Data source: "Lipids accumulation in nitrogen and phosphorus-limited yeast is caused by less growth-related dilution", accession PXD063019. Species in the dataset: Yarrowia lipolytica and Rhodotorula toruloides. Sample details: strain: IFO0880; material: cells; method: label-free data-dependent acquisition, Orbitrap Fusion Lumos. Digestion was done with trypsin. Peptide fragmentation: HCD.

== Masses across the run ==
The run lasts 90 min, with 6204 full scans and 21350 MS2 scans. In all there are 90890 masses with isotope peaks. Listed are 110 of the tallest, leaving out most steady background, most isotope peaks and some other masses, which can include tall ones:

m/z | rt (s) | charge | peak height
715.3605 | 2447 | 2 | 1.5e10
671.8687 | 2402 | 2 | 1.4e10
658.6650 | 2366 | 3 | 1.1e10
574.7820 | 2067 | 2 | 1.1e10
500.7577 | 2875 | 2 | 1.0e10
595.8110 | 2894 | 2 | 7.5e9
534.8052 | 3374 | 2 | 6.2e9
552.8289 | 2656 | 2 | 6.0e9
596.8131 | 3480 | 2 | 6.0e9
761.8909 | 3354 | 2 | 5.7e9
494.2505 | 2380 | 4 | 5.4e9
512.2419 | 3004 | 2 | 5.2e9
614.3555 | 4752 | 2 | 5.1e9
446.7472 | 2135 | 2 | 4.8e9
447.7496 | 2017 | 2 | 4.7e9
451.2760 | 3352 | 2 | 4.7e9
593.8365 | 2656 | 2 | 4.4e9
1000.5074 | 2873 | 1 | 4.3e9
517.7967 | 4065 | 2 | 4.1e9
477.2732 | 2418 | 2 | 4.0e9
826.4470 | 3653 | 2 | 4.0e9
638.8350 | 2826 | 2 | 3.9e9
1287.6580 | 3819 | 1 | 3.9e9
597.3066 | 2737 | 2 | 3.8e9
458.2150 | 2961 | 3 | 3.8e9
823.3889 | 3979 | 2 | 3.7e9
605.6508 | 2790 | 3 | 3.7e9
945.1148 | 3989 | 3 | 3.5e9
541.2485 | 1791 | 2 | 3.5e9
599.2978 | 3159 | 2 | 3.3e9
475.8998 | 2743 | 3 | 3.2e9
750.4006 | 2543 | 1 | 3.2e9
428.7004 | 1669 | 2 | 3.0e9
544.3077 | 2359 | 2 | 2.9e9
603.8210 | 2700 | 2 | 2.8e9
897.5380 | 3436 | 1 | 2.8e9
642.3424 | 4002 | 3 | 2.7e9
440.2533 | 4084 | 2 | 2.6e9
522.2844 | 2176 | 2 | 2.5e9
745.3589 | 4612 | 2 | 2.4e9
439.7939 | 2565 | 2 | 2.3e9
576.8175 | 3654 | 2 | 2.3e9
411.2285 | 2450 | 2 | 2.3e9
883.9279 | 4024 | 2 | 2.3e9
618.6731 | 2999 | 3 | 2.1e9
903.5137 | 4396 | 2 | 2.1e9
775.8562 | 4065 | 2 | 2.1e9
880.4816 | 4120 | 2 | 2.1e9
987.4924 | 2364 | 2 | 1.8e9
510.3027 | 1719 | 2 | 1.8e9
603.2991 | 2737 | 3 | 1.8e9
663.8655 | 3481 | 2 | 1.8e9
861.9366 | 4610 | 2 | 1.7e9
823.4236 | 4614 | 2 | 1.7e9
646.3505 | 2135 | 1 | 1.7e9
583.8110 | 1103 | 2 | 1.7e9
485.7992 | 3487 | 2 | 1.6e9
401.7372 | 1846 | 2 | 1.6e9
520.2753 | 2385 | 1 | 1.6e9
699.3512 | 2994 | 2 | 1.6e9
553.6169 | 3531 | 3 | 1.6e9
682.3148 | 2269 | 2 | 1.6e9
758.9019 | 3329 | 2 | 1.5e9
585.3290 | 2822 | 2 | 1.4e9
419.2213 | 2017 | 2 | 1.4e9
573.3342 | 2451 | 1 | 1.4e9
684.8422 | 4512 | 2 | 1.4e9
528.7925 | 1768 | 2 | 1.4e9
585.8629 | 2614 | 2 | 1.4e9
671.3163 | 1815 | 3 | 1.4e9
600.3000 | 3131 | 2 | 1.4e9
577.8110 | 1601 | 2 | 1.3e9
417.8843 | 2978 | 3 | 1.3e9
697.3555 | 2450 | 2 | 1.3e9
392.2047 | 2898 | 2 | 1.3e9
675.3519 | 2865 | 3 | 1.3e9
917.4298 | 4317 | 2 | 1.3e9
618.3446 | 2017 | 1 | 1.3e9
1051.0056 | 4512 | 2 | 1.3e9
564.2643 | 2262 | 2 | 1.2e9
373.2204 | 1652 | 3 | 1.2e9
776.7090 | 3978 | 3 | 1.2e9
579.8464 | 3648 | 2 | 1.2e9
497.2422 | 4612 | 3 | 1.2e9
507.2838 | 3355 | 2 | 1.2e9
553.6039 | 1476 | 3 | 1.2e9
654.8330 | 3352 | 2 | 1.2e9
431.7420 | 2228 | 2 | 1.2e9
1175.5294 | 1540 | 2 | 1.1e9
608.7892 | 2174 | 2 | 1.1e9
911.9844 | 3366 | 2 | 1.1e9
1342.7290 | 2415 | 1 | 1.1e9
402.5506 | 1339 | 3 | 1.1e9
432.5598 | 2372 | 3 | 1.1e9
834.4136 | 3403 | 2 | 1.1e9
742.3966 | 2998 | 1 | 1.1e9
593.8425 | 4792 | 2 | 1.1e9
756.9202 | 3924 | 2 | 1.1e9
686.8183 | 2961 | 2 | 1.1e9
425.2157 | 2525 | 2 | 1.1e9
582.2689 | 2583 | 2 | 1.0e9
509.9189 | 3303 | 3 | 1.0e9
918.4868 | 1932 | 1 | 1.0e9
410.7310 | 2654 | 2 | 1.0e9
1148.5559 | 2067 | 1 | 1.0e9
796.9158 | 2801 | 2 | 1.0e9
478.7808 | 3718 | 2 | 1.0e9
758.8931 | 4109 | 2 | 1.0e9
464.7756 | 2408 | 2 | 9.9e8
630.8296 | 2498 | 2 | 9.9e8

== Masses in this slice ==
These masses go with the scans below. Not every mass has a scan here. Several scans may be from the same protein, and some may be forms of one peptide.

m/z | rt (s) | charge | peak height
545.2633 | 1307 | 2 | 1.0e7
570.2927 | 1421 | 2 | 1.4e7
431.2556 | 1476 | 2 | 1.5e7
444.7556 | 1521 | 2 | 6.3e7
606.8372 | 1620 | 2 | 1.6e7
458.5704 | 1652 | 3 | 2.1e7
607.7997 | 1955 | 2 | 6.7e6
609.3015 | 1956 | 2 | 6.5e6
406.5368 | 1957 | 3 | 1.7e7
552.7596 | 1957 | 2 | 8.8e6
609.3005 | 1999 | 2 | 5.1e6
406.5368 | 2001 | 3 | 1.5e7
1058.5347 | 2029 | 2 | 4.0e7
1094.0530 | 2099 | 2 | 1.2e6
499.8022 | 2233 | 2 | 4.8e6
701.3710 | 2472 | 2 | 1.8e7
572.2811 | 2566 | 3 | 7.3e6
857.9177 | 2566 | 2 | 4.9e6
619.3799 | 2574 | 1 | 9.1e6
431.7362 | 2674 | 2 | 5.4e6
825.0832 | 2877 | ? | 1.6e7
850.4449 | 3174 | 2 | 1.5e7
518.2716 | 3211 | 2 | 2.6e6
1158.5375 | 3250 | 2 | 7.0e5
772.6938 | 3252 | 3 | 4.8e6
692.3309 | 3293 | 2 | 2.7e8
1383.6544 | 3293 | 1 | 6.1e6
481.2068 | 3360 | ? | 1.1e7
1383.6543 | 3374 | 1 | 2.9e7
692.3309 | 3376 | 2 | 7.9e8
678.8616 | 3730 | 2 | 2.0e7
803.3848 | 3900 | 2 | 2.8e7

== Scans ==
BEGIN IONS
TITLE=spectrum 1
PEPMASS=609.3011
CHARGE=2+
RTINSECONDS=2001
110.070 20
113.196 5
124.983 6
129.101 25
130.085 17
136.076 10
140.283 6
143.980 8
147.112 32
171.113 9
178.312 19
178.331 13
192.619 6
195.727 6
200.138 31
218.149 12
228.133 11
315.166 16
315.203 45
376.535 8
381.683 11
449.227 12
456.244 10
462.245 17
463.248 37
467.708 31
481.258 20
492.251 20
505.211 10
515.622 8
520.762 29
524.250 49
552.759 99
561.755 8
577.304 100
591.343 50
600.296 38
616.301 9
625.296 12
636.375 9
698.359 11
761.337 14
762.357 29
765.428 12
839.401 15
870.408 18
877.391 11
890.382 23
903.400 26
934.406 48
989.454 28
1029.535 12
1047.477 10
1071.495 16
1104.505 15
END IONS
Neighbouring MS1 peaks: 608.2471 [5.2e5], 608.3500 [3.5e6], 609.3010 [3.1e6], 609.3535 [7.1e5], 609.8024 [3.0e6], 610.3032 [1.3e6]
Sequence: LGLGDHM[Oxidation]YPAK
Confidence: almost certain, 99%
Source protein: Plasma membrane ATPase (FGENESH: predicted gene_4.96, A0A0K3C9M6)
Labelled peaks: 577.304 (precursor-CH4SO^2+), 552.759 (y10^2+), 524.250 (y9^2+), 934.406 (y8), 315.203 (y3), 600.296 (precursor-H2O^2+), 147.112 (y1), 200.138 (y2-H2O), 467.708 (y8^2+), 520.762 (y10-CH4SO^2+), 762.357 (y6), 903.400 (b8), 129.101 (y1-H2O), 110.070 (imm(H)), 492.251 (y9-CH4SO^2+), 870.408 (y8-CH4SO), 130.085 (y1-NH3), 1071.495 (b10), 1104.505 (y10), 839.401 (b8-CH4SO), 625.296 (y5), 218.149 (y2), 698.359 (y6-CH4SO), 877.391 (y7), 381.683 (y6^2+), 228.133 (int GLG), 1047.477 (y9), 456.244 (b5), 136.076 (imm(Y)), 171.113 (b2)

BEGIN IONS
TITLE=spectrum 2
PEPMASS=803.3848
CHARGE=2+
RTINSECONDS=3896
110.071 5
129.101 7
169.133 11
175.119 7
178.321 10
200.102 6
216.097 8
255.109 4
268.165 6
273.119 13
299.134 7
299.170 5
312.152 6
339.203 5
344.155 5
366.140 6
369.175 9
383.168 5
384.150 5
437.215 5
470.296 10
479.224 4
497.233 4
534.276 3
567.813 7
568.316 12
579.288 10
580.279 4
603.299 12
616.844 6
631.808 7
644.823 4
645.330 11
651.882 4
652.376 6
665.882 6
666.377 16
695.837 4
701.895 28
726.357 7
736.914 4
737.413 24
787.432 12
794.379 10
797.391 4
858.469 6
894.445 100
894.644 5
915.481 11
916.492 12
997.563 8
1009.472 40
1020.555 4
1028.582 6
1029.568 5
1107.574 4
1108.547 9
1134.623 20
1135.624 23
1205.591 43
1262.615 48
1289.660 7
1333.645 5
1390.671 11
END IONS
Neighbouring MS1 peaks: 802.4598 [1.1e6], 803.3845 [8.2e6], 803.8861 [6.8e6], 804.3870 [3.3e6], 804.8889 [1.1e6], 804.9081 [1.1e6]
Sequence: TNGAGPVDPAFAAFDR
Confidence: almost certain, 99%
Source protein: SUN domain-containing protein (FGENESH: predicted gene_1.448, A0A0K3C7D1)
Labelled peaks: 894.445 (y8), 1262.615 (y12), 1205.591 (y11), 1009.472 (y9), 273.119 (b3), 603.299 (y11^2+), 1390.671 (y14), 579.288 (y5), 794.379 (precursor-H2O^2+), 369.175 (int GPVD), 1108.547 (y10), 216.097 (b2), 631.808 (y12^2+), 726.357 (y6), 175.119 (y1), 312.152 (int PVD), 383.168 (b5-H2O), 384.150 (b5-NH3), 1333.645 (y13), 344.155 (b4), 437.215 (y3), 695.837 (y14^2+), 797.391 (y7), 255.109 (b3-H2O)

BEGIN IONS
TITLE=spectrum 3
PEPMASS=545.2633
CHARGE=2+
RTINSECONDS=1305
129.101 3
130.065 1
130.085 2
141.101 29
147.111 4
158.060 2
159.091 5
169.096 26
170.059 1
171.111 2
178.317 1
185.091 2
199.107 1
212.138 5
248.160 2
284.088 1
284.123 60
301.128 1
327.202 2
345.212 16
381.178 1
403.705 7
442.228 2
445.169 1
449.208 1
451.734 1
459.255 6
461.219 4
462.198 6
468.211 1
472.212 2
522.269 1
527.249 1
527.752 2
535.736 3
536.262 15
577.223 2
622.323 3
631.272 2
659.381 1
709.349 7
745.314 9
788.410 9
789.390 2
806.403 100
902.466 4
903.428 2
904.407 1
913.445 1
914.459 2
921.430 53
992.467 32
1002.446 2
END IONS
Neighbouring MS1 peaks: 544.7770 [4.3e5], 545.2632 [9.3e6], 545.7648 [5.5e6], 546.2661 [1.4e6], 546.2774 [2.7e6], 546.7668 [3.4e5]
Sequence: PADPSYNPTK
Confidence: almost certain, 99%
Source protein: SUN domain-containing protein (FGENESH: predicted gene_1.448, A0A0K3C7D1)
Labelled peaks: 806.403 (y7), 284.123 (b3), 921.430 (y8), 992.467 (y9), 141.101 (a2), 169.096 (b2), 345.212 (y3), 536.262 (precursor-H2O^2+), 745.314 (b7), 709.349 (y6), 403.705 (y7^2+), 459.255 (y4), 462.198 (int PSYN), 461.219 (y8^2+), 147.111 (y1), 129.101 (y1-H2O), 622.323 (y5), 631.272 (b6), 185.091 (int PS), 327.202 (y3-H2O), 130.085 (y1-NH3), 442.228 (y4-NH3), 171.111 (int PT-CO), 903.428 (y8-H2O), 248.160 (y2), 381.178 (b4), 904.407 (y8-NH3), 468.211 (b5), 199.107 (int PT)

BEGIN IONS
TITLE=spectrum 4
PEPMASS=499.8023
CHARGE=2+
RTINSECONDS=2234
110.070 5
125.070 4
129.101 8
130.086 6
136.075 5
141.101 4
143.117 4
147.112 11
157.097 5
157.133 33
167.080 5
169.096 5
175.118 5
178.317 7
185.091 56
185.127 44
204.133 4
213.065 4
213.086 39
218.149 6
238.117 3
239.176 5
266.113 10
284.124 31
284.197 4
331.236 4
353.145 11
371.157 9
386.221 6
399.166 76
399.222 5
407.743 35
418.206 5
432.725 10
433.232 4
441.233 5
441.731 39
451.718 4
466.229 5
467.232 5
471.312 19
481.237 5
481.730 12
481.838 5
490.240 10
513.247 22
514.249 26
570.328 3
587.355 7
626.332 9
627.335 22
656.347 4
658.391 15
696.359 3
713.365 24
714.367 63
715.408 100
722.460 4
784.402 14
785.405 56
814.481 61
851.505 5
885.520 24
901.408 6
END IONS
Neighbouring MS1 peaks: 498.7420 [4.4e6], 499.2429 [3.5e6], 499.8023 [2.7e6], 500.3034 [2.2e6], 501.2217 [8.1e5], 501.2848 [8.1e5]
Sequence: LAVGAQQLAK
Confidence: almost certain, 99%
Source protein: Plasma membrane ATPase (FGENESH: predicted gene_4.96, A0A0K3C9M6)
Labelled peaks: 715.408 (y7), 814.481 (y8), 185.127 (b2), 407.743 (y8^2+), 157.133 (a2), 885.520 (y9), 658.391 (y6), 147.112 (y1), 129.101 (y1-H2O), 587.355 (y5), 218.149 (y2), 130.086 (y1-NH3), 399.222 (y8-NH3^2+), 331.236 (y3), 284.197 (b3), 570.328 (y5-NH3)

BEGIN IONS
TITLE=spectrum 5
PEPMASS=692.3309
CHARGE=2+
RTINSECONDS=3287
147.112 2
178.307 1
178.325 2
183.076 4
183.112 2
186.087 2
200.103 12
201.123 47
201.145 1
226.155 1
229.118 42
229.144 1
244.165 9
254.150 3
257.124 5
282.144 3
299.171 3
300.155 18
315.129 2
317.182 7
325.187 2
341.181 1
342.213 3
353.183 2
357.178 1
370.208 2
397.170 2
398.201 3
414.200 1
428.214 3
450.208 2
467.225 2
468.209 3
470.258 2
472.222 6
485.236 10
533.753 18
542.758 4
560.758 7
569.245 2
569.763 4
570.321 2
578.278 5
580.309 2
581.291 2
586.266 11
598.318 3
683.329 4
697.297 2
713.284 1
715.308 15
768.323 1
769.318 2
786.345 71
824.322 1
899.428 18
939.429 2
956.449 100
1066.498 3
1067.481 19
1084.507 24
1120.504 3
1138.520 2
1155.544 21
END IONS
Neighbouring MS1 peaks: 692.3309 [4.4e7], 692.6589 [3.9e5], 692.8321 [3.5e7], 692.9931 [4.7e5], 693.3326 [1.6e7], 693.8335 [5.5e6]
Sequence: DLAQGIAENC[Nethylmaleimide]PK
Confidence: almost certain, 99%
Source protein: malate dehydrogenase (AAT19DRAFT_10614, A0A2S9ZZA5)
Labelled peaks: 956.449 (y8), 786.345 (y6), 201.123 (a2), 229.118 (b2), 1084.507 (y9), 1155.544 (y10), 1067.481 (y9-NH3), 300.155 (b3), 533.753 (y9-H2O^2+), 899.428 (y7), 715.308 (y5), 200.103 (int AQ), 586.266 (y4), 485.236 (b5), 244.165 (y2), 472.222 (y3), 578.278 (y10^2+), 257.124 (int AQG), 542.758 (y9^2+), 683.329 (precursor-H2O^2+), 569.763 (y10-NH3^2+), 428.214 (b4), 1066.498 (y9-H2O), 468.209 (b5-NH3), 282.144 (b3-H2O), 299.171 (int QGI), 598.318 (b6), 467.225 (b5-H2O), 570.321 (a6), 147.112 (y1), 697.297 (y5-H2O), 370.208 (int LAQG), 581.291 (b6-NH3), 769.318 (y6-NH3), 1138.520 (y10-NH3), 186.087 (int QG), 315.129 (int AEN), 580.309 (b6-H2O), 939.429 (y8-NH3), 226.155 (y2-H2O)

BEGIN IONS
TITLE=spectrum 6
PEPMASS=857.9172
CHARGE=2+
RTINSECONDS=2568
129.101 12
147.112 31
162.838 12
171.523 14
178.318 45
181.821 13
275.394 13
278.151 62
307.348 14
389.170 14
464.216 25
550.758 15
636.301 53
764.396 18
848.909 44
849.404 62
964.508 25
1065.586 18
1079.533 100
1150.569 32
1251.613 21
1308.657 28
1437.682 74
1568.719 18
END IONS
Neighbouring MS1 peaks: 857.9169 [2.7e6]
Sequence: RTEITYTVDATGEMK
Confidence: almost certain, 99%
Source protein: Plasma membrane ATPase (FGENESH: predicted gene_4.96, A0A0K3C9M6)
Labelled peaks: 1079.533 (b9), 1437.682 (b13), 278.151 (y2), 849.404 (precursor-NH3^2+), 636.301 (y6), 848.909 (precursor-H2O^2+), 1150.569 (b10), 147.112 (y1), 964.508 (b8), 464.216 (y4), 1251.613 (b11), 1568.719 (b14), 764.396 (b6), 129.101 (y1-H2O)

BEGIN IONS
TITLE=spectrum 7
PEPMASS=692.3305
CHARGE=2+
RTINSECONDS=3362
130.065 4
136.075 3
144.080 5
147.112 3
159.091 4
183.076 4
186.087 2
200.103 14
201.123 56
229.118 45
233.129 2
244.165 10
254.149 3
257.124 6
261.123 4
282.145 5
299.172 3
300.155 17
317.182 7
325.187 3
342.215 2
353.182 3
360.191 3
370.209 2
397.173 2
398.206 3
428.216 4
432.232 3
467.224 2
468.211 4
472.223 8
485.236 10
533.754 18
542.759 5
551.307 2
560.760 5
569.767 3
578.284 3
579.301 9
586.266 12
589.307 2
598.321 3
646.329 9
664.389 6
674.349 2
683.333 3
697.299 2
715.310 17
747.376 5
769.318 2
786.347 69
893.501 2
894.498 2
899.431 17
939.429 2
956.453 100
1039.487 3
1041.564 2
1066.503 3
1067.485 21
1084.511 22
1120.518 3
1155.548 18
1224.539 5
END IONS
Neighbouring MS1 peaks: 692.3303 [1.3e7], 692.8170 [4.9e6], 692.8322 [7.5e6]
Same precursor as scan 5. Shared peaks include that scan's y4, y5, y6, y7, y8, y9, y9^2+ and y10.
Sequence: DLAQGIAENC[Nethylmaleimide]PK
Confidence: almost certain, 99%
Source protein: malate dehydrogenase (AAT19DRAFT_10614, A0A2S9ZZA5)
Labelled peaks: 956.453 (y8), 786.347 (y6), 201.123 (a2), 229.118 (b2), 1084.511 (y9), 1067.485 (y9-NH3), 1155.548 (y10), 533.754 (y9-H2O^2+), 899.431 (y7), 715.310 (y5), 300.155 (b3), 200.103 (int AQ), 586.266 (y4), 485.236 (b5), 244.165 (y2), 472.223 (y3), 257.124 (int AQG), 542.759 (y9^2+), 282.145 (b3-H2O), 428.216 (b4), 468.211 (b5-NH3), 569.767 (y10-NH3^2+), 147.112 (y1), 1066.503 (y9-H2O), 598.321 (b6), 299.172 (int QGI), 683.333 (precursor-H2O^2+), 939.429 (y8-NH3), 370.209 (int LAQG), 697.299 (y5-H2O), 186.087 (int QG), 467.224 (b5-H2O), 769.318 (y6-NH3)

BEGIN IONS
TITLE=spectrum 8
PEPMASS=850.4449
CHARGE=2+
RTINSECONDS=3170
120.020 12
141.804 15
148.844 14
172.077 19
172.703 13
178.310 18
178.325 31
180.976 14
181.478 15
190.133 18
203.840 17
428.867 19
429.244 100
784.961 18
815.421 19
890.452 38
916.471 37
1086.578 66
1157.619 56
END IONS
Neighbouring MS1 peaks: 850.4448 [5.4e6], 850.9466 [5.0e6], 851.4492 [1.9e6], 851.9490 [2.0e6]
Sequence: VSIDQAGLTGESLPQGK
Confidence: highly likely, 90%
Source protein: Plasma membrane ATPase (FGENESH: predicted gene_4.96, A0A0K3C9M6)
Labelled peaks: 429.244 (y4), 1086.578 (y11), 1157.619 (y12), 916.471 (y9), 815.421 (y8)

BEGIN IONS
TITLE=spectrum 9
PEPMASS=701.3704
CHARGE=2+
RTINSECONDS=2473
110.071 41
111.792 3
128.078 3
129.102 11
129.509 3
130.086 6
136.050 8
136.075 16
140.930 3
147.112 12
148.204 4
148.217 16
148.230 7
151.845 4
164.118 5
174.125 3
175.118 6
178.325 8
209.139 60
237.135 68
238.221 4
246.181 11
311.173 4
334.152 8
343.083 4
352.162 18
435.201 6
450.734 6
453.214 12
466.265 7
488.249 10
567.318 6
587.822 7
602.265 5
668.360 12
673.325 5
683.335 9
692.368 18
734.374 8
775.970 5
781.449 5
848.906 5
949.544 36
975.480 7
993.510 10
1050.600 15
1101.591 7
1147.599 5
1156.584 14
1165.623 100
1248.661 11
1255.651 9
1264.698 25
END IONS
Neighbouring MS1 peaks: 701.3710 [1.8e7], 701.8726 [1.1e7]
Sequence: HVDTPAITTGYVK
Confidence: almost certain, 99%
Source protein: malate dehydrogenase (AAT19DRAFT_10614, A0A2S9ZZA5)
Labelled peaks: 1165.623 (y11), 237.135 (b2), 209.139 (a2), 110.071 (imm(H)), 949.544 (y9), 1264.698 (y12), 352.162 (b3), 692.368 (precursor-H2O^2+), 136.075 (imm(Y)), 1050.600 (y10), 1156.584 (b11), 147.112 (y1), 668.360 (y6), 453.214 (b4), 129.102 (y1-H2O), 246.181 (y2), 488.249 (b10-H2O^2+), 993.510 (b10), 1255.651 (b12), 734.374 (b7), 334.152 (b3-H2O), 466.265 (y4), 975.480 (b10-H2O), 435.201 (b4-H2O), 567.318 (y5), 130.086 (y1-NH3), 1147.599 (y11-H2O), 781.449 (y7)

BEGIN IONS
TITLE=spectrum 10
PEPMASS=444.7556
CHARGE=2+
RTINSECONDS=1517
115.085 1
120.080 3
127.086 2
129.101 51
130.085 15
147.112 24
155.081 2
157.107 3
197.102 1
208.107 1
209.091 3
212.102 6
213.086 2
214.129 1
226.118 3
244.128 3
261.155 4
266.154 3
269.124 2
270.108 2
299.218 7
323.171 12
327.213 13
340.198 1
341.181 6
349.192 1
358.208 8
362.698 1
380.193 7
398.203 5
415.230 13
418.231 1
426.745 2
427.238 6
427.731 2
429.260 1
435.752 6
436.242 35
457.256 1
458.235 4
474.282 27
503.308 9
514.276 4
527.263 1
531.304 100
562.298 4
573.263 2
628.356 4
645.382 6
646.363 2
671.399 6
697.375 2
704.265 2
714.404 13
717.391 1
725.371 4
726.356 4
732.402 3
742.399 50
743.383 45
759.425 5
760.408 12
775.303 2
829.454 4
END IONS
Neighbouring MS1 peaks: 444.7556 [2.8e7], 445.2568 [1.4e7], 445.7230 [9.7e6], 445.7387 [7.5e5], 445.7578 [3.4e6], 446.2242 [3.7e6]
Sequence: RGIFGPNK
Confidence: almost certain, 99%
Source protein: Plasma membrane ATPase (FGENESH: predicted gene_4.96, A0A0K3C9M6)
Labelled peaks: 531.304 (b5), 129.101 (y1-H2O), 742.399 (b7), 436.242 (precursor-NH3^2+), 474.282 (b4), 147.112 (y1), 130.085 (y1-NH3), 327.213 (b3), 714.404 (a7), 415.230 (y4), 503.308 (a5), 358.208 (y3), 299.218 (a3), 435.752 (precursor-H2O^2+), 341.181 (y3-NH3), 212.102 (int PN), 398.203 (y4-NH3), 628.356 (b6), 514.276 (b5-NH3), 261.155 (y2), 725.371 (b7-NH3), 562.298 (y5), 244.128 (y2-NH3), 266.154 (b5^2+), 120.080 (imm(F)), 732.402 (y7), 155.081 (int GP), 269.124 (int GPN), 127.086 (int GP-CO), 197.102 (b2-NH3), 214.129 (b2), 340.198 (y3-H2O), 457.256 (b4-NH3), 362.698 (b7-H2O^2+)

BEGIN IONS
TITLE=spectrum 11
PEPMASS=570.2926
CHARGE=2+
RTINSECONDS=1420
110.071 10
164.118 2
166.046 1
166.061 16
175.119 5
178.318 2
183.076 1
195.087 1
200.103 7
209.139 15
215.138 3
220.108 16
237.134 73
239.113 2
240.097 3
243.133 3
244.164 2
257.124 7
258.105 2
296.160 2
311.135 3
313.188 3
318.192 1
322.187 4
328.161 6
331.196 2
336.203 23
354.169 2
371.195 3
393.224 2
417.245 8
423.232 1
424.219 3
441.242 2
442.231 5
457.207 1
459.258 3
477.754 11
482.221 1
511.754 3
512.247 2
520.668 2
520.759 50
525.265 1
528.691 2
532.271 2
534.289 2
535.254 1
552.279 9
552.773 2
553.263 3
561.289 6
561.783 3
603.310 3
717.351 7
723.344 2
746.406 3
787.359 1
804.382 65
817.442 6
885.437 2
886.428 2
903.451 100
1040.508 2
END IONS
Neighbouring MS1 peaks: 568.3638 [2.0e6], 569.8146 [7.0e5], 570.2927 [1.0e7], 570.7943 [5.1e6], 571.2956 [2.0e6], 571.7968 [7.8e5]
Sequence: VHVSNADLQ[Deamidated]R
Confidence: almost certain, 98%
Source protein: Plasma membrane ATPase (FGENESH: predicted gene_4.96, A0A0K3C9M6)
Labelled peaks: 903.451 (y8), 237.134 (b2), 804.382 (y7), 520.759 (y9^2+), 336.203 (b3), 209.139 (a2), 110.071 (imm(H)), 417.245 (y3), 717.351 (y6), 561.289 (precursor-H2O^2+), 175.119 (y1), 561.783 (precursor-NH3^2+), 243.133 (int LQ[Deamidated]), 603.310 (y5), 215.138 (int LQ[Deamidated]-CO), 511.754 (y9-H2O^2+), 723.344 (b7), 512.247 (y9-NH3^2+), 885.437 (y8-H2O), 886.428 (y8-NH3), 532.271 (y4), 1040.508 (y9), 423.232 (b4), 787.359 (y7-NH3), 318.192 (b3-H2O)

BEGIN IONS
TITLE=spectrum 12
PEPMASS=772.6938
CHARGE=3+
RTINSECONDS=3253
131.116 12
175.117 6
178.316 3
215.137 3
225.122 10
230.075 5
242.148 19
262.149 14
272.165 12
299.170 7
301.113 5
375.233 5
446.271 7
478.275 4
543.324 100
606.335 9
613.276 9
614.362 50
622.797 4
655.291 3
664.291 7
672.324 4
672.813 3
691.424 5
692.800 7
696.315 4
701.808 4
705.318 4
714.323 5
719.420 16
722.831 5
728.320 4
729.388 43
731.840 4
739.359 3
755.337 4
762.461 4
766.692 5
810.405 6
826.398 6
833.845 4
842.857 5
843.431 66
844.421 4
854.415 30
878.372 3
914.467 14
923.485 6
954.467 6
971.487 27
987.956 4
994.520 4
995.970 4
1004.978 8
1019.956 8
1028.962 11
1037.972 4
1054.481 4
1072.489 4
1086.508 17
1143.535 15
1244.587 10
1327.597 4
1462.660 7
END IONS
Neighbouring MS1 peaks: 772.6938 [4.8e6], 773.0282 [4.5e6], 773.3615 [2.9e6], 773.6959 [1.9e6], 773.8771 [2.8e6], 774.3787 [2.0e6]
Sequence: LQGLGHLC[Trioxidation]AMTGDGANDAPALSR
Confidence: highly likely, 85%
Source protein: Plasma membrane ATPase (FGENESH: predicted gene_4.96, A0A0K3C9M6)
Labelled peaks: 543.324 (y5), 843.431 (y8), 614.362 (y6), 729.388 (y7), 971.487 (y10), 242.148 (b2), 1086.508 (y11), 719.420 (b7), 1143.535 (y12), 262.149 (y2), 914.467 (y9), 272.165 (y5^2+), 1028.962 (y21-H2O^2+), 1244.587 (y13), 225.122 (b2-NH3), 606.335 (b6), 692.800 (b14-H2O^2+), 664.291 (b13-H2O^2+), 299.170 (b3), 446.271 (y4), 826.398 (y8-NH3), 954.467 (y10-NH3), 175.117 (y1), 691.424 (a7), 375.233 (y3), 301.113 (int AND), 230.075 (int ND), 842.857 (b17-H2O^2+), 766.692 (precursor-H2O^3+), 1054.481 (b10-H2O), 701.808 (b14^2+), 622.797 (y13^2+), 728.320 (b15-H2O^2+), 1072.489 (b10), 1037.972 (y21^2+), 878.372 (b18-H2O^2+)

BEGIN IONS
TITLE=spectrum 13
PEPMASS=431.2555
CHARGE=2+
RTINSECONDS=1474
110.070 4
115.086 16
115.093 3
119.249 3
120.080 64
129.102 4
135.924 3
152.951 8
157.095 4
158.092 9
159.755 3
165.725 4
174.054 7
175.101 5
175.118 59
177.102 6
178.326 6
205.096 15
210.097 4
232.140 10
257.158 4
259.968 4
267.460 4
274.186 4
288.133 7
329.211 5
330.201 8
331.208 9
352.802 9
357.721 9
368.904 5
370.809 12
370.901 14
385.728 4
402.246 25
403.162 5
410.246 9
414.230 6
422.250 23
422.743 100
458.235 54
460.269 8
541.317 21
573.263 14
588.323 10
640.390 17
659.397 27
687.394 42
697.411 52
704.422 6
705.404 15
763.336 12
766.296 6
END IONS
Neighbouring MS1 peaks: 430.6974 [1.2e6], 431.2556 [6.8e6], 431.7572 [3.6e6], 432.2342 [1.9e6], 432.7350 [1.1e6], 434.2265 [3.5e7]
Sequence: FGVRAGVR
Confidence: highly likely, 90%
Source protein: Plasma membrane ATPase (FGENESH: predicted gene_4.96, A0A0K3C9M6)
Labelled peaks: 422.743 (precursor-NH3^2+), 120.080 (imm(F)), 175.118 (y1), 697.411 (y7-NH3), 687.394 (b7), 659.397 (a7), 402.246 (y4), 422.250 (precursor-H2O^2+), 541.317 (y5-NH3), 640.390 (y6-NH3), 205.096 (b2), 588.323 (b6), 331.208 (y3), 158.092 (y1-NH3), 357.721 (y7^2+), 460.269 (b4), 177.102 (a2), 329.211 (y6^2+), 274.186 (y2), 257.158 (y2-NH3), 157.095 (int GV), 129.102 (int GV-CO)

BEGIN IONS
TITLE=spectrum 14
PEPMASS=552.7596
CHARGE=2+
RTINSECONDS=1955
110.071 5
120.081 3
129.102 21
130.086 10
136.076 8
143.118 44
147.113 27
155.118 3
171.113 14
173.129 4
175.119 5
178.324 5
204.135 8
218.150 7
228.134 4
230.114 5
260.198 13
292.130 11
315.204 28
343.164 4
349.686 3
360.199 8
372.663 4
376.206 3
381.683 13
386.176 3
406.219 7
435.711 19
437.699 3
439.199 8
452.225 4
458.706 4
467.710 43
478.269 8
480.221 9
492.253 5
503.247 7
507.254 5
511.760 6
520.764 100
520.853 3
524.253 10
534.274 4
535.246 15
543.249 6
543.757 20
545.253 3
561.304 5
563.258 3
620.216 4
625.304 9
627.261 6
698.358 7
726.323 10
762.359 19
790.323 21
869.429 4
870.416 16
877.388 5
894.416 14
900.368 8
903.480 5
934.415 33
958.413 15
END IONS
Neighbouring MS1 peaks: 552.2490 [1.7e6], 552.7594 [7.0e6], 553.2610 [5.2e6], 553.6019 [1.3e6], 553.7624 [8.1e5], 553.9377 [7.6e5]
Compared with scan 1, this peptide measures about 113.08 Da lighter. Recurring here: scan 1's y3, y5, y6, y6^2+, y7, y8, y8^2+ and y9^2+. Moved by the same mass: scan 1's b5 to 343.164 (b4 here), b8 to 790.323 (b7 here), b10 to 958.413 (b9 here).
Sequence: GLGDHM[Oxidation]YPAK
Confidence: almost certain, 99%
Source protein: Plasma membrane ATPase (FGENESH: predicted gene_4.96, A0A0K3C9M6)
Labelled peaks: 520.764 (precursor-CH4SO^2+), 143.118 (a2), 467.710 (y8^2+), 934.415 (y8), 315.204 (y3), 147.113 (y1), 790.323 (b7), 129.102 (y1-H2O), 543.757 (precursor-H2O^2+), 762.359 (y6), 435.711 (y8-CH4SO^2+), 870.416 (y8-CH4SO), 958.413 (b9), 171.113 (b2), 894.416 (b9-CH4SO), 381.683 (y6^2+), 524.253 (y9^2+), 130.086 (y1-NH3), 726.323 (b7-CH4SO), 480.221 (b5), 625.304 (y5), 478.269 (y4), 439.199 (y7^2+), 136.076 (imm(Y)), 218.150 (y2), 627.261 (b6), 110.071 (imm(H)), 561.304 (y5-CH4SO), 492.253 (y9-CH4SO^2+), 877.388 (y7), 343.164 (b4), 458.706 (y8-H2O^2+), 228.134 (b3), 452.225 (a5), 349.686 (y6-CH4SO^2+), 563.258 (b6-CH4SO)

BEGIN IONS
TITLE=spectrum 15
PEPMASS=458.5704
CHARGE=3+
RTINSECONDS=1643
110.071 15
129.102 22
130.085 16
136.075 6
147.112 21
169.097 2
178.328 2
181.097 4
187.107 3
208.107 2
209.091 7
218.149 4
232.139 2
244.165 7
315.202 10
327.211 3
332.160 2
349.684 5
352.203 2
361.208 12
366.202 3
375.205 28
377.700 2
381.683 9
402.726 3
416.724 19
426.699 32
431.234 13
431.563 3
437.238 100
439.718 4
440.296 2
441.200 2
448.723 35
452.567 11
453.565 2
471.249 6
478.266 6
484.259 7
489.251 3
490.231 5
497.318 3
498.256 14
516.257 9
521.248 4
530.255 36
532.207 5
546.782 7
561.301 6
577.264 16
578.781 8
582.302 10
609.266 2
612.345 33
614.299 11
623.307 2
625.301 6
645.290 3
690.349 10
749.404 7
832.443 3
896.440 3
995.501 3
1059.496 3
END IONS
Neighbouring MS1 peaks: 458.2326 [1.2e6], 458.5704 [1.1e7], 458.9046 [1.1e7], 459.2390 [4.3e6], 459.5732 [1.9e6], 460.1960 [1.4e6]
Relative to scan 1, this peptide measures about 156.10 Da heavier. The peaks in common include scan 1's y1, y2, y3, y5 and y6^2+. Shifted by that mass: that scan's b2 to 327.211 (b3 here), b5 to 612.345 (b6 here), b8 to 1059.496 (b9 here).
Sequence: RLGLGDHM[Oxidation]YPAK
Confidence: almost certain, 99%
Source protein: Plasma membrane ATPase (FGENESH: predicted gene_4.96, A0A0K3C9M6)
Labelled peaks: 437.238 (precursor-CH4SO^3+), 530.255 (b9^2+), 448.723 (b8^2+), 612.345 (b6), 375.205 (b7^2+), 129.102 (y1-H2O), 147.112 (y1), 130.085 (y1-NH3), 110.071 (imm(H)), 452.567 (precursor-H2O^3+), 614.299 (b11^2+), 315.202 (y3), 381.683 (y6^2+), 578.781 (b10^2+), 749.404 (b7), 136.075 (imm(Y)), 561.301 (y5-CH4SO), 478.266 (y4), 625.301 (y5), 349.684 (y6-CH4SO^2+), 521.248 (b9-H2O^2+), 218.149 (y2), 439.718 (b8-H2O^2+), 497.318 (b5), 995.501 (b9-CH4SO), 327.211 (b3), 1059.496 (b9), 832.443 (b8-CH4SO), 896.440 (b8), 366.202 (b7-H2O^2+), 440.296 (b4), 169.097 (int PA), 332.160 (int YPA)

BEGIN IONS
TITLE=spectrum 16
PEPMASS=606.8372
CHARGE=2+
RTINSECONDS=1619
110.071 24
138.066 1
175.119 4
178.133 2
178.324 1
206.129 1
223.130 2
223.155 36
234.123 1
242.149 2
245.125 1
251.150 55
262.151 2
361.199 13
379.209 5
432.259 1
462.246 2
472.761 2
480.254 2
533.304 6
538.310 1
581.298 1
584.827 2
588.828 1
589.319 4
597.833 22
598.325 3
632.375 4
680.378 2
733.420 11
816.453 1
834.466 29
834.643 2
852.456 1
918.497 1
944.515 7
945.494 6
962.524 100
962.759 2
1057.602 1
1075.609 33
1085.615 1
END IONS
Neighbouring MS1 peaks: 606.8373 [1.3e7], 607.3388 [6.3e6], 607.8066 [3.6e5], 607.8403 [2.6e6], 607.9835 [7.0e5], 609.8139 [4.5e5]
Sequence: HLQTTVTAVSR
Confidence: almost certain, 99%
Source protein: SUN domain-containing protein (FGENESH: predicted gene_1.448, A0A0K3C7D1)
Labelled peaks: 962.524 (y9), 251.150 (b2), 223.155 (a2), 1075.609 (y10), 834.466 (y8), 110.071 (imm(H)), 597.833 (precursor-H2O^2+), 361.199 (b3-H2O), 733.420 (y7), 944.515 (y9-H2O), 533.304 (y5), 945.494 (y9-NH3), 379.209 (b3), 632.375 (y6), 175.119 (y1), 598.325 (precursor-NH3^2+), 480.254 (b4), 462.246 (b4-H2O), 680.378 (b6), 472.761 (y9-H2O^2+), 242.149 (int LQ), 262.151 (y2), 432.259 (y4), 538.310 (y10^2+), 245.125 (y2-NH3), 816.453 (y8-H2O), 852.456 (b8), 1057.602 (y10-H2O), 581.298 (b5)

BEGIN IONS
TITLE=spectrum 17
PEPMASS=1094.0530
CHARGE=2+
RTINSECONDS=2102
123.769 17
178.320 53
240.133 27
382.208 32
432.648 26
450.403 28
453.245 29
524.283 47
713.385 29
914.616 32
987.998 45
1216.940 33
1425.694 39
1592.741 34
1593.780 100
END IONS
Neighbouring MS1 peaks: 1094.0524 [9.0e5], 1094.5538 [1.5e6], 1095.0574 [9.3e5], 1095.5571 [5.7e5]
Sequence: AAAPAAAAPAPQQEGTAPAAPTEK
Confidence: about even, 60%
Source protein: Plasma membrane ATPase (FGENESH: predicted gene_4.96, A0A0K3C9M6), if the peptide is right
Labelled peaks: 524.283 (b7), 382.208 (b5), 713.385 (y7), 453.245 (b6), 240.133 (int AAP)

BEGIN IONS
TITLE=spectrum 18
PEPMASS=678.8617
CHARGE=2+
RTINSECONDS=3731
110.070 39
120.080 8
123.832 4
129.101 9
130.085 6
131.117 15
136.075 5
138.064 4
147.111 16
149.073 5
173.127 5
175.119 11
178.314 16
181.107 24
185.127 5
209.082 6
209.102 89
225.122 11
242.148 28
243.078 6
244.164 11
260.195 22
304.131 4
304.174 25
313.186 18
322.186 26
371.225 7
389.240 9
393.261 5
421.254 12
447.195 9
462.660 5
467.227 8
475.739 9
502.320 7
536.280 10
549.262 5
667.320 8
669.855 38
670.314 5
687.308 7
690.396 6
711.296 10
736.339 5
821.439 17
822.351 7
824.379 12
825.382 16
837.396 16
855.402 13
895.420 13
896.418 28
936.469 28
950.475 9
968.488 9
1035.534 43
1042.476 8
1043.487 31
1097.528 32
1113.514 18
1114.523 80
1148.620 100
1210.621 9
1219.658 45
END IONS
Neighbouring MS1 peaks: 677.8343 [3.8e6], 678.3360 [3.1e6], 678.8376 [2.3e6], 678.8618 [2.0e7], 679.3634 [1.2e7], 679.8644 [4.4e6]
Sequence: HALVDMSTIELK
Confidence: almost certain, 99%
Source protein: Plasma membrane ATPase (FGENESH: predicted gene_4.96, A0A0K3C9M6)
Labelled peaks: 1148.620 (y10), 209.102 (b2), 1219.658 (y11), 1035.534 (y9), 110.070 (imm(H)), 669.855 (precursor-H2O^2+), 1097.528 (b10), 936.469 (y8), 322.186 (b3), 304.174 (b3-H2O), 181.107 (a2), 260.195 (y2), 821.439 (y7), 837.396 (b8-H2O), 147.111 (y1), 855.402 (b8), 421.254 (b4), 536.280 (b5), 1210.621 (b11), 950.475 (b9-H2O), 389.240 (y3), 968.488 (b9), 475.739 (b9-H2O^2+), 129.101 (y1-H2O), 667.320 (b6), 371.225 (y3-H2O), 502.320 (y4), 130.085 (y1-NH3), 690.396 (y6), 736.339 (b7-H2O), 549.262 (b10^2+), 393.261 (a4), 185.127 (int AL)
Likely interfering peptide: LQAFALEDYER, charge 2, m/z 677.83; its peaks: 175.119 (y1), 242.148 (b2), 313.186 (b3), 711.296 (y5), 824.379 (y6), 1042.476 (y8), 1113.514 (y9)

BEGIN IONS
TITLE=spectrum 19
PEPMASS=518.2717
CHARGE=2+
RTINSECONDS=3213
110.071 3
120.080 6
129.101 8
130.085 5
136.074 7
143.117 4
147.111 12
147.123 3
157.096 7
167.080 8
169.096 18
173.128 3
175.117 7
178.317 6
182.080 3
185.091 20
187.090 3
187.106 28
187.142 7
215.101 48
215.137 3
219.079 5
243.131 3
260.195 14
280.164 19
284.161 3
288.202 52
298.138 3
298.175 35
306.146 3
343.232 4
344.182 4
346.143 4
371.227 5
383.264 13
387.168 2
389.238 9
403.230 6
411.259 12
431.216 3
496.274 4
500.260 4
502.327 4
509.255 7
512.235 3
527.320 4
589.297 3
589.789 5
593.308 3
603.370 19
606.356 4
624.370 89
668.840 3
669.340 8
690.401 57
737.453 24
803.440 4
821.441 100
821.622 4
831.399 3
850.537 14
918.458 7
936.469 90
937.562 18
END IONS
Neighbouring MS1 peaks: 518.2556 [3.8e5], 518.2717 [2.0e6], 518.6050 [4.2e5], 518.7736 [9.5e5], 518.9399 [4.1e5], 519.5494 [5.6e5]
Compared with scan 18, this peptide measures about 321.18 Da lighter. Recurring here: that scan's y1, y2, y3, y4, y6, y7 and y8. Shifted by that mass: scan 18's b5 to 215.101 (b2 here), b6 to 346.143 (b3 here).
Sequence: VDMSTIELK
Confidence: almost certain, 99%
Source protein: Plasma membrane ATPase (FGENESH: predicted gene_4.96, A0A0K3C9M6)
Labelled peaks: 821.441 (y7), 936.469 (y8), 690.401 (y6), 215.101 (b2), 187.106 (a2), 603.370 (y5), 260.195 (y2), 147.111 (y1), 389.238 (y3), 129.101 (y1-H2O), 918.458 (y8-H2O), 187.142 (int TI-CO), 371.227 (y3-H2O), 130.085 (y1-NH3), 219.079 (int MS), 344.182 (int TIE), 502.327 (y4), 803.440 (y7-H2O), 346.143 (b3), 243.131 (int IE), 215.137 (int TI)

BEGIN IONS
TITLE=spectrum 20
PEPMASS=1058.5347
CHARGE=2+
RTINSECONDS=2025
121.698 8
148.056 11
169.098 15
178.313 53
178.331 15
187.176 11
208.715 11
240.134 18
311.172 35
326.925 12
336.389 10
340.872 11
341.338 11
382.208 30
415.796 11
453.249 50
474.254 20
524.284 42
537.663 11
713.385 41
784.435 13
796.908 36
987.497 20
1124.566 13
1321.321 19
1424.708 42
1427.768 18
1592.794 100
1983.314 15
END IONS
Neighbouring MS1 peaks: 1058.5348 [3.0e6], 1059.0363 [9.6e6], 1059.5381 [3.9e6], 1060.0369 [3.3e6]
Sequence: AAPAAAAPAPQQEGTAPAAPTEK
Confidence: highly likely, 90%
Source protein: Plasma membrane ATPase (FGENESH: predicted gene_4.96, A0A0K3C9M6)
Labelled peaks: 1592.794 (y16), 453.249 (b6), 1424.708 (y14), 524.284 (b7), 713.385 (y7), 796.908 (y16^2+), 311.172 (b4), 382.208 (b5), 474.254 (y4), 987.497 (y21^2+), 240.134 (b3), 169.098 (int AP), 784.435 (y8)

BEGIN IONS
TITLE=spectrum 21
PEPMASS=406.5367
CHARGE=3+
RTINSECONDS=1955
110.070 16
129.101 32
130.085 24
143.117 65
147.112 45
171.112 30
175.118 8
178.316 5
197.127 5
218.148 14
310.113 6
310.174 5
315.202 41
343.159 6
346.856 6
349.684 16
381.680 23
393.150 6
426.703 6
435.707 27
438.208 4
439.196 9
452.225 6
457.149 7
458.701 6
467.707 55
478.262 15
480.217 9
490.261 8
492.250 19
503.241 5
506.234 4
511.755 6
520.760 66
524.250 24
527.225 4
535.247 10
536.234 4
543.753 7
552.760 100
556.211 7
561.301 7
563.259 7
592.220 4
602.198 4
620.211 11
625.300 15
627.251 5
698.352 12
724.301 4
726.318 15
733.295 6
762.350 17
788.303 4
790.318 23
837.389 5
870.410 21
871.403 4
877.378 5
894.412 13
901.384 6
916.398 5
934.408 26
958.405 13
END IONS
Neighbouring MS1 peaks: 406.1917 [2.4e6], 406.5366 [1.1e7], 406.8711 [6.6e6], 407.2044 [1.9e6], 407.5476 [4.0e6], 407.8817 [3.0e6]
The same neutral mass as scan 1, in a different charge state. The peaks in common include scan 1's y5, y6, y6^2+, y7, y8, y8^2+, y9^2+ and y10^2+.
Sequence: LGLGDHM[Oxidation]YPAK
Confidence: almost certain, 99%
Source protein: Plasma membrane ATPase (FGENESH: predicted gene_4.96, A0A0K3C9M6)
Labelled peaks: 552.760 (y10^2+), 520.760 (y10-CH4SO^2+), 143.117 (a2), 467.707 (y8^2+), 147.112 (y1), 315.202 (y3), 129.101 (y1-H2O), 171.112 (b2), 435.707 (y8-CH4SO^2+), 934.408 (y8), 524.250 (y9^2+), 130.085 (y1-NH3), 381.680 (y6^2+), 870.410 (y8-CH4SO), 492.250 (y9-CH4SO^2+), 762.350 (y6), 349.684 (y6-CH4SO^2+), 110.070 (imm(H)), 478.262 (y4), 625.300 (y5), 218.148 (y2), 439.196 (y7^2+), 561.301 (y5-CH4SO), 457.149 (int GDHM[Oxidation]), 543.753 (y10-H2O^2+), 310.113 (int GDH), 343.159 (int GLGD), 458.701 (y8-H2O^2+), 877.378 (y7), 916.398 (y8-H2O)

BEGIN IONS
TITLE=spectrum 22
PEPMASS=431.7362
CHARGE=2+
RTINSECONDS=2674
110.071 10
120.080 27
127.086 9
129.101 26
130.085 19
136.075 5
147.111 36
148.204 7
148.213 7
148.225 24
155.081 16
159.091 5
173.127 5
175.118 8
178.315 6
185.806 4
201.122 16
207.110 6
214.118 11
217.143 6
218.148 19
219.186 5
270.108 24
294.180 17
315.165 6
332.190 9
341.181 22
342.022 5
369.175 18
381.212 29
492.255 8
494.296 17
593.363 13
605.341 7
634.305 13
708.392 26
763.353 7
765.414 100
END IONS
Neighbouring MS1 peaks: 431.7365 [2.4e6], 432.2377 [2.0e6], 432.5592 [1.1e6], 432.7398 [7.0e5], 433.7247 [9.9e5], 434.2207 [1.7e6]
Sequence: PGDVISFK
Confidence: almost certain, 99%
Source protein: Plasma membrane ATPase (FGENESH: predicted gene_4.96, A0A0K3C9M6)
Labelled peaks: 765.414 (y7), 147.111 (y1), 381.212 (y3), 120.080 (imm(F)), 129.101 (y1-H2O), 708.392 (y6), 270.108 (b3), 341.181 (a4), 130.085 (y1-NH3), 369.175 (b4), 494.296 (y4), 294.180 (y2), 155.081 (b2), 201.122 (int IS), 593.363 (y5), 127.086 (a2), 173.127 (int IS-CO)

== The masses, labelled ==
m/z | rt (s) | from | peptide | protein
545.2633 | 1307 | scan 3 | PADPSYNPTK | SUN domain-containing protein (A0A0K3C7D1)
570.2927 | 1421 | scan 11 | VHVSNADLQ[Deamidated]R | Plasma membrane ATPase (A0A0K3C9M6)
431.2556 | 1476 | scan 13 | FGVRAGVR | Plasma membrane ATPase (A0A0K3C9M6)
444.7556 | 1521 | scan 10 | RGIFGPNK | Plasma membrane ATPase (A0A0K3C9M6)
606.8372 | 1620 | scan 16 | HLQTTVTAVSR | SUN domain-containing protein (A0A0K3C7D1)
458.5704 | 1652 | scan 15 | RLGLGDHM[Oxidation]YPAK | Plasma membrane ATPase (A0A0K3C9M6)
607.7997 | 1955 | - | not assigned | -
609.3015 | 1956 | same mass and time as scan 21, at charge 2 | LGLGDHM[Oxidation]YPAK | Plasma membrane ATPase (A0A0K3C9M6)
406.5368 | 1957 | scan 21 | LGLGDHM[Oxidation]YPAK | Plasma membrane ATPase (A0A0K3C9M6)
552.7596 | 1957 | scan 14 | GLGDHM[Oxidation]YPAK | Plasma membrane ATPase (A0A0K3C9M6)
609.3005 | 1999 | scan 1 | LGLGDHM[Oxidation]YPAK | Plasma membrane ATPase (A0A0K3C9M6)
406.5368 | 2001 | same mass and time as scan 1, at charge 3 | LGLGDHM[Oxidation]YPAK | Plasma membrane ATPase (A0A0K3C9M6)
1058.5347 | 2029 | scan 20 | AAPAAAAPAPQQEGTAPAAPTEK | Plasma membrane ATPase (A0A0K3C9M6)
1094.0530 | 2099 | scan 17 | AAAPAAAAPAPQQEGTAPAAPTEK (uncertain) | Plasma membrane ATPase (A0A0K3C9M6), if the peptide is right
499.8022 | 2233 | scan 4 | LAVGAQQLAK | Plasma membrane ATPase (A0A0K3C9M6)
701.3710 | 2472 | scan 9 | HVDTPAITTGYVK | malate dehydrogenase (A0A2S9ZZA5)
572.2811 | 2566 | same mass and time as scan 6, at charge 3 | RTEITYTVDATGEMK | Plasma membrane ATPase (A0A0K3C9M6)
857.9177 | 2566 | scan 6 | RTEITYTVDATGEMK | Plasma membrane ATPase (A0A0K3C9M6)
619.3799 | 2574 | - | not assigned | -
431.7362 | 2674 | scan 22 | PGDVISFK | Plasma membrane ATPase (A0A0K3C9M6)
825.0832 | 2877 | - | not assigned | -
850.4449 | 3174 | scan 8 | VSIDQAGLTGESLPQGK | Plasma membrane ATPase (A0A0K3C9M6)
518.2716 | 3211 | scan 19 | VDMSTIELK | Plasma membrane ATPase (A0A0K3C9M6)
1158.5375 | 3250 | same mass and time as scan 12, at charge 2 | LQGLGHLC[Trioxidation]AMTGDGANDAPALSR | Plasma membrane ATPase (A0A0K3C9M6)
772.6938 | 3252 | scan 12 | LQGLGHLC[Trioxidation]AMTGDGANDAPALSR | Plasma membrane ATPase (A0A0K3C9M6)
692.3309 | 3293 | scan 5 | DLAQGIAENC[Nethylmaleimide]PK | malate dehydrogenase (A0A2S9ZZA5)
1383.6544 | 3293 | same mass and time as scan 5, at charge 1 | DLAQGIAENC[Nethylmaleimide]PK | malate dehydrogenase (A0A2S9ZZA5)
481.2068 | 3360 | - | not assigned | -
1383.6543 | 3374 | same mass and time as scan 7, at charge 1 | DLAQGIAENC[Nethylmaleimide]PK | malate dehydrogenase (A0A2S9ZZA5)
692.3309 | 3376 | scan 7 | DLAQGIAENC[Nethylmaleimide]PK | malate dehydrogenase (A0A2S9ZZA5)
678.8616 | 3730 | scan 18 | HALVDMSTIELK | Plasma membrane ATPase (A0A0K3C9M6)
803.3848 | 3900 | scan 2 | TNGAGPVDPAFAAFDR | SUN domain-containing protein (A0A0K3C7D1)

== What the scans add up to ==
- Scans 1, 4, 6, 8, 10, 11, 12, 13, 14, 15, 18, 19, 20, 21 and 22: 14 peptides of Plasma membrane ATPase (FGENESH: predicted gene_4.96, A0A0K3C9M6). These scans cover residues 27-49, 66-77, 117-124, 225-232, 249-265, 373-382, 481-495, 602-613, 654-676, 918-925 and 977-986 of its 1001 residues. Scan 17 may belong here too.
- Scans 2, 3 and 16: 3 peptides of SUN domain-containing protein (FGENESH: predicted gene_1.448, A0A0K3C7D1). These scans cover residues 251-260, 412-427 and 746-756 of its 1225 residues.
- Scans 5, 7 and 9: 2 peptides of malate dehydrogenase (AAT19DRAFT_10614, A0A2S9ZZA5). These scans cover residues 52-64 and 106-117 of its 338 residues.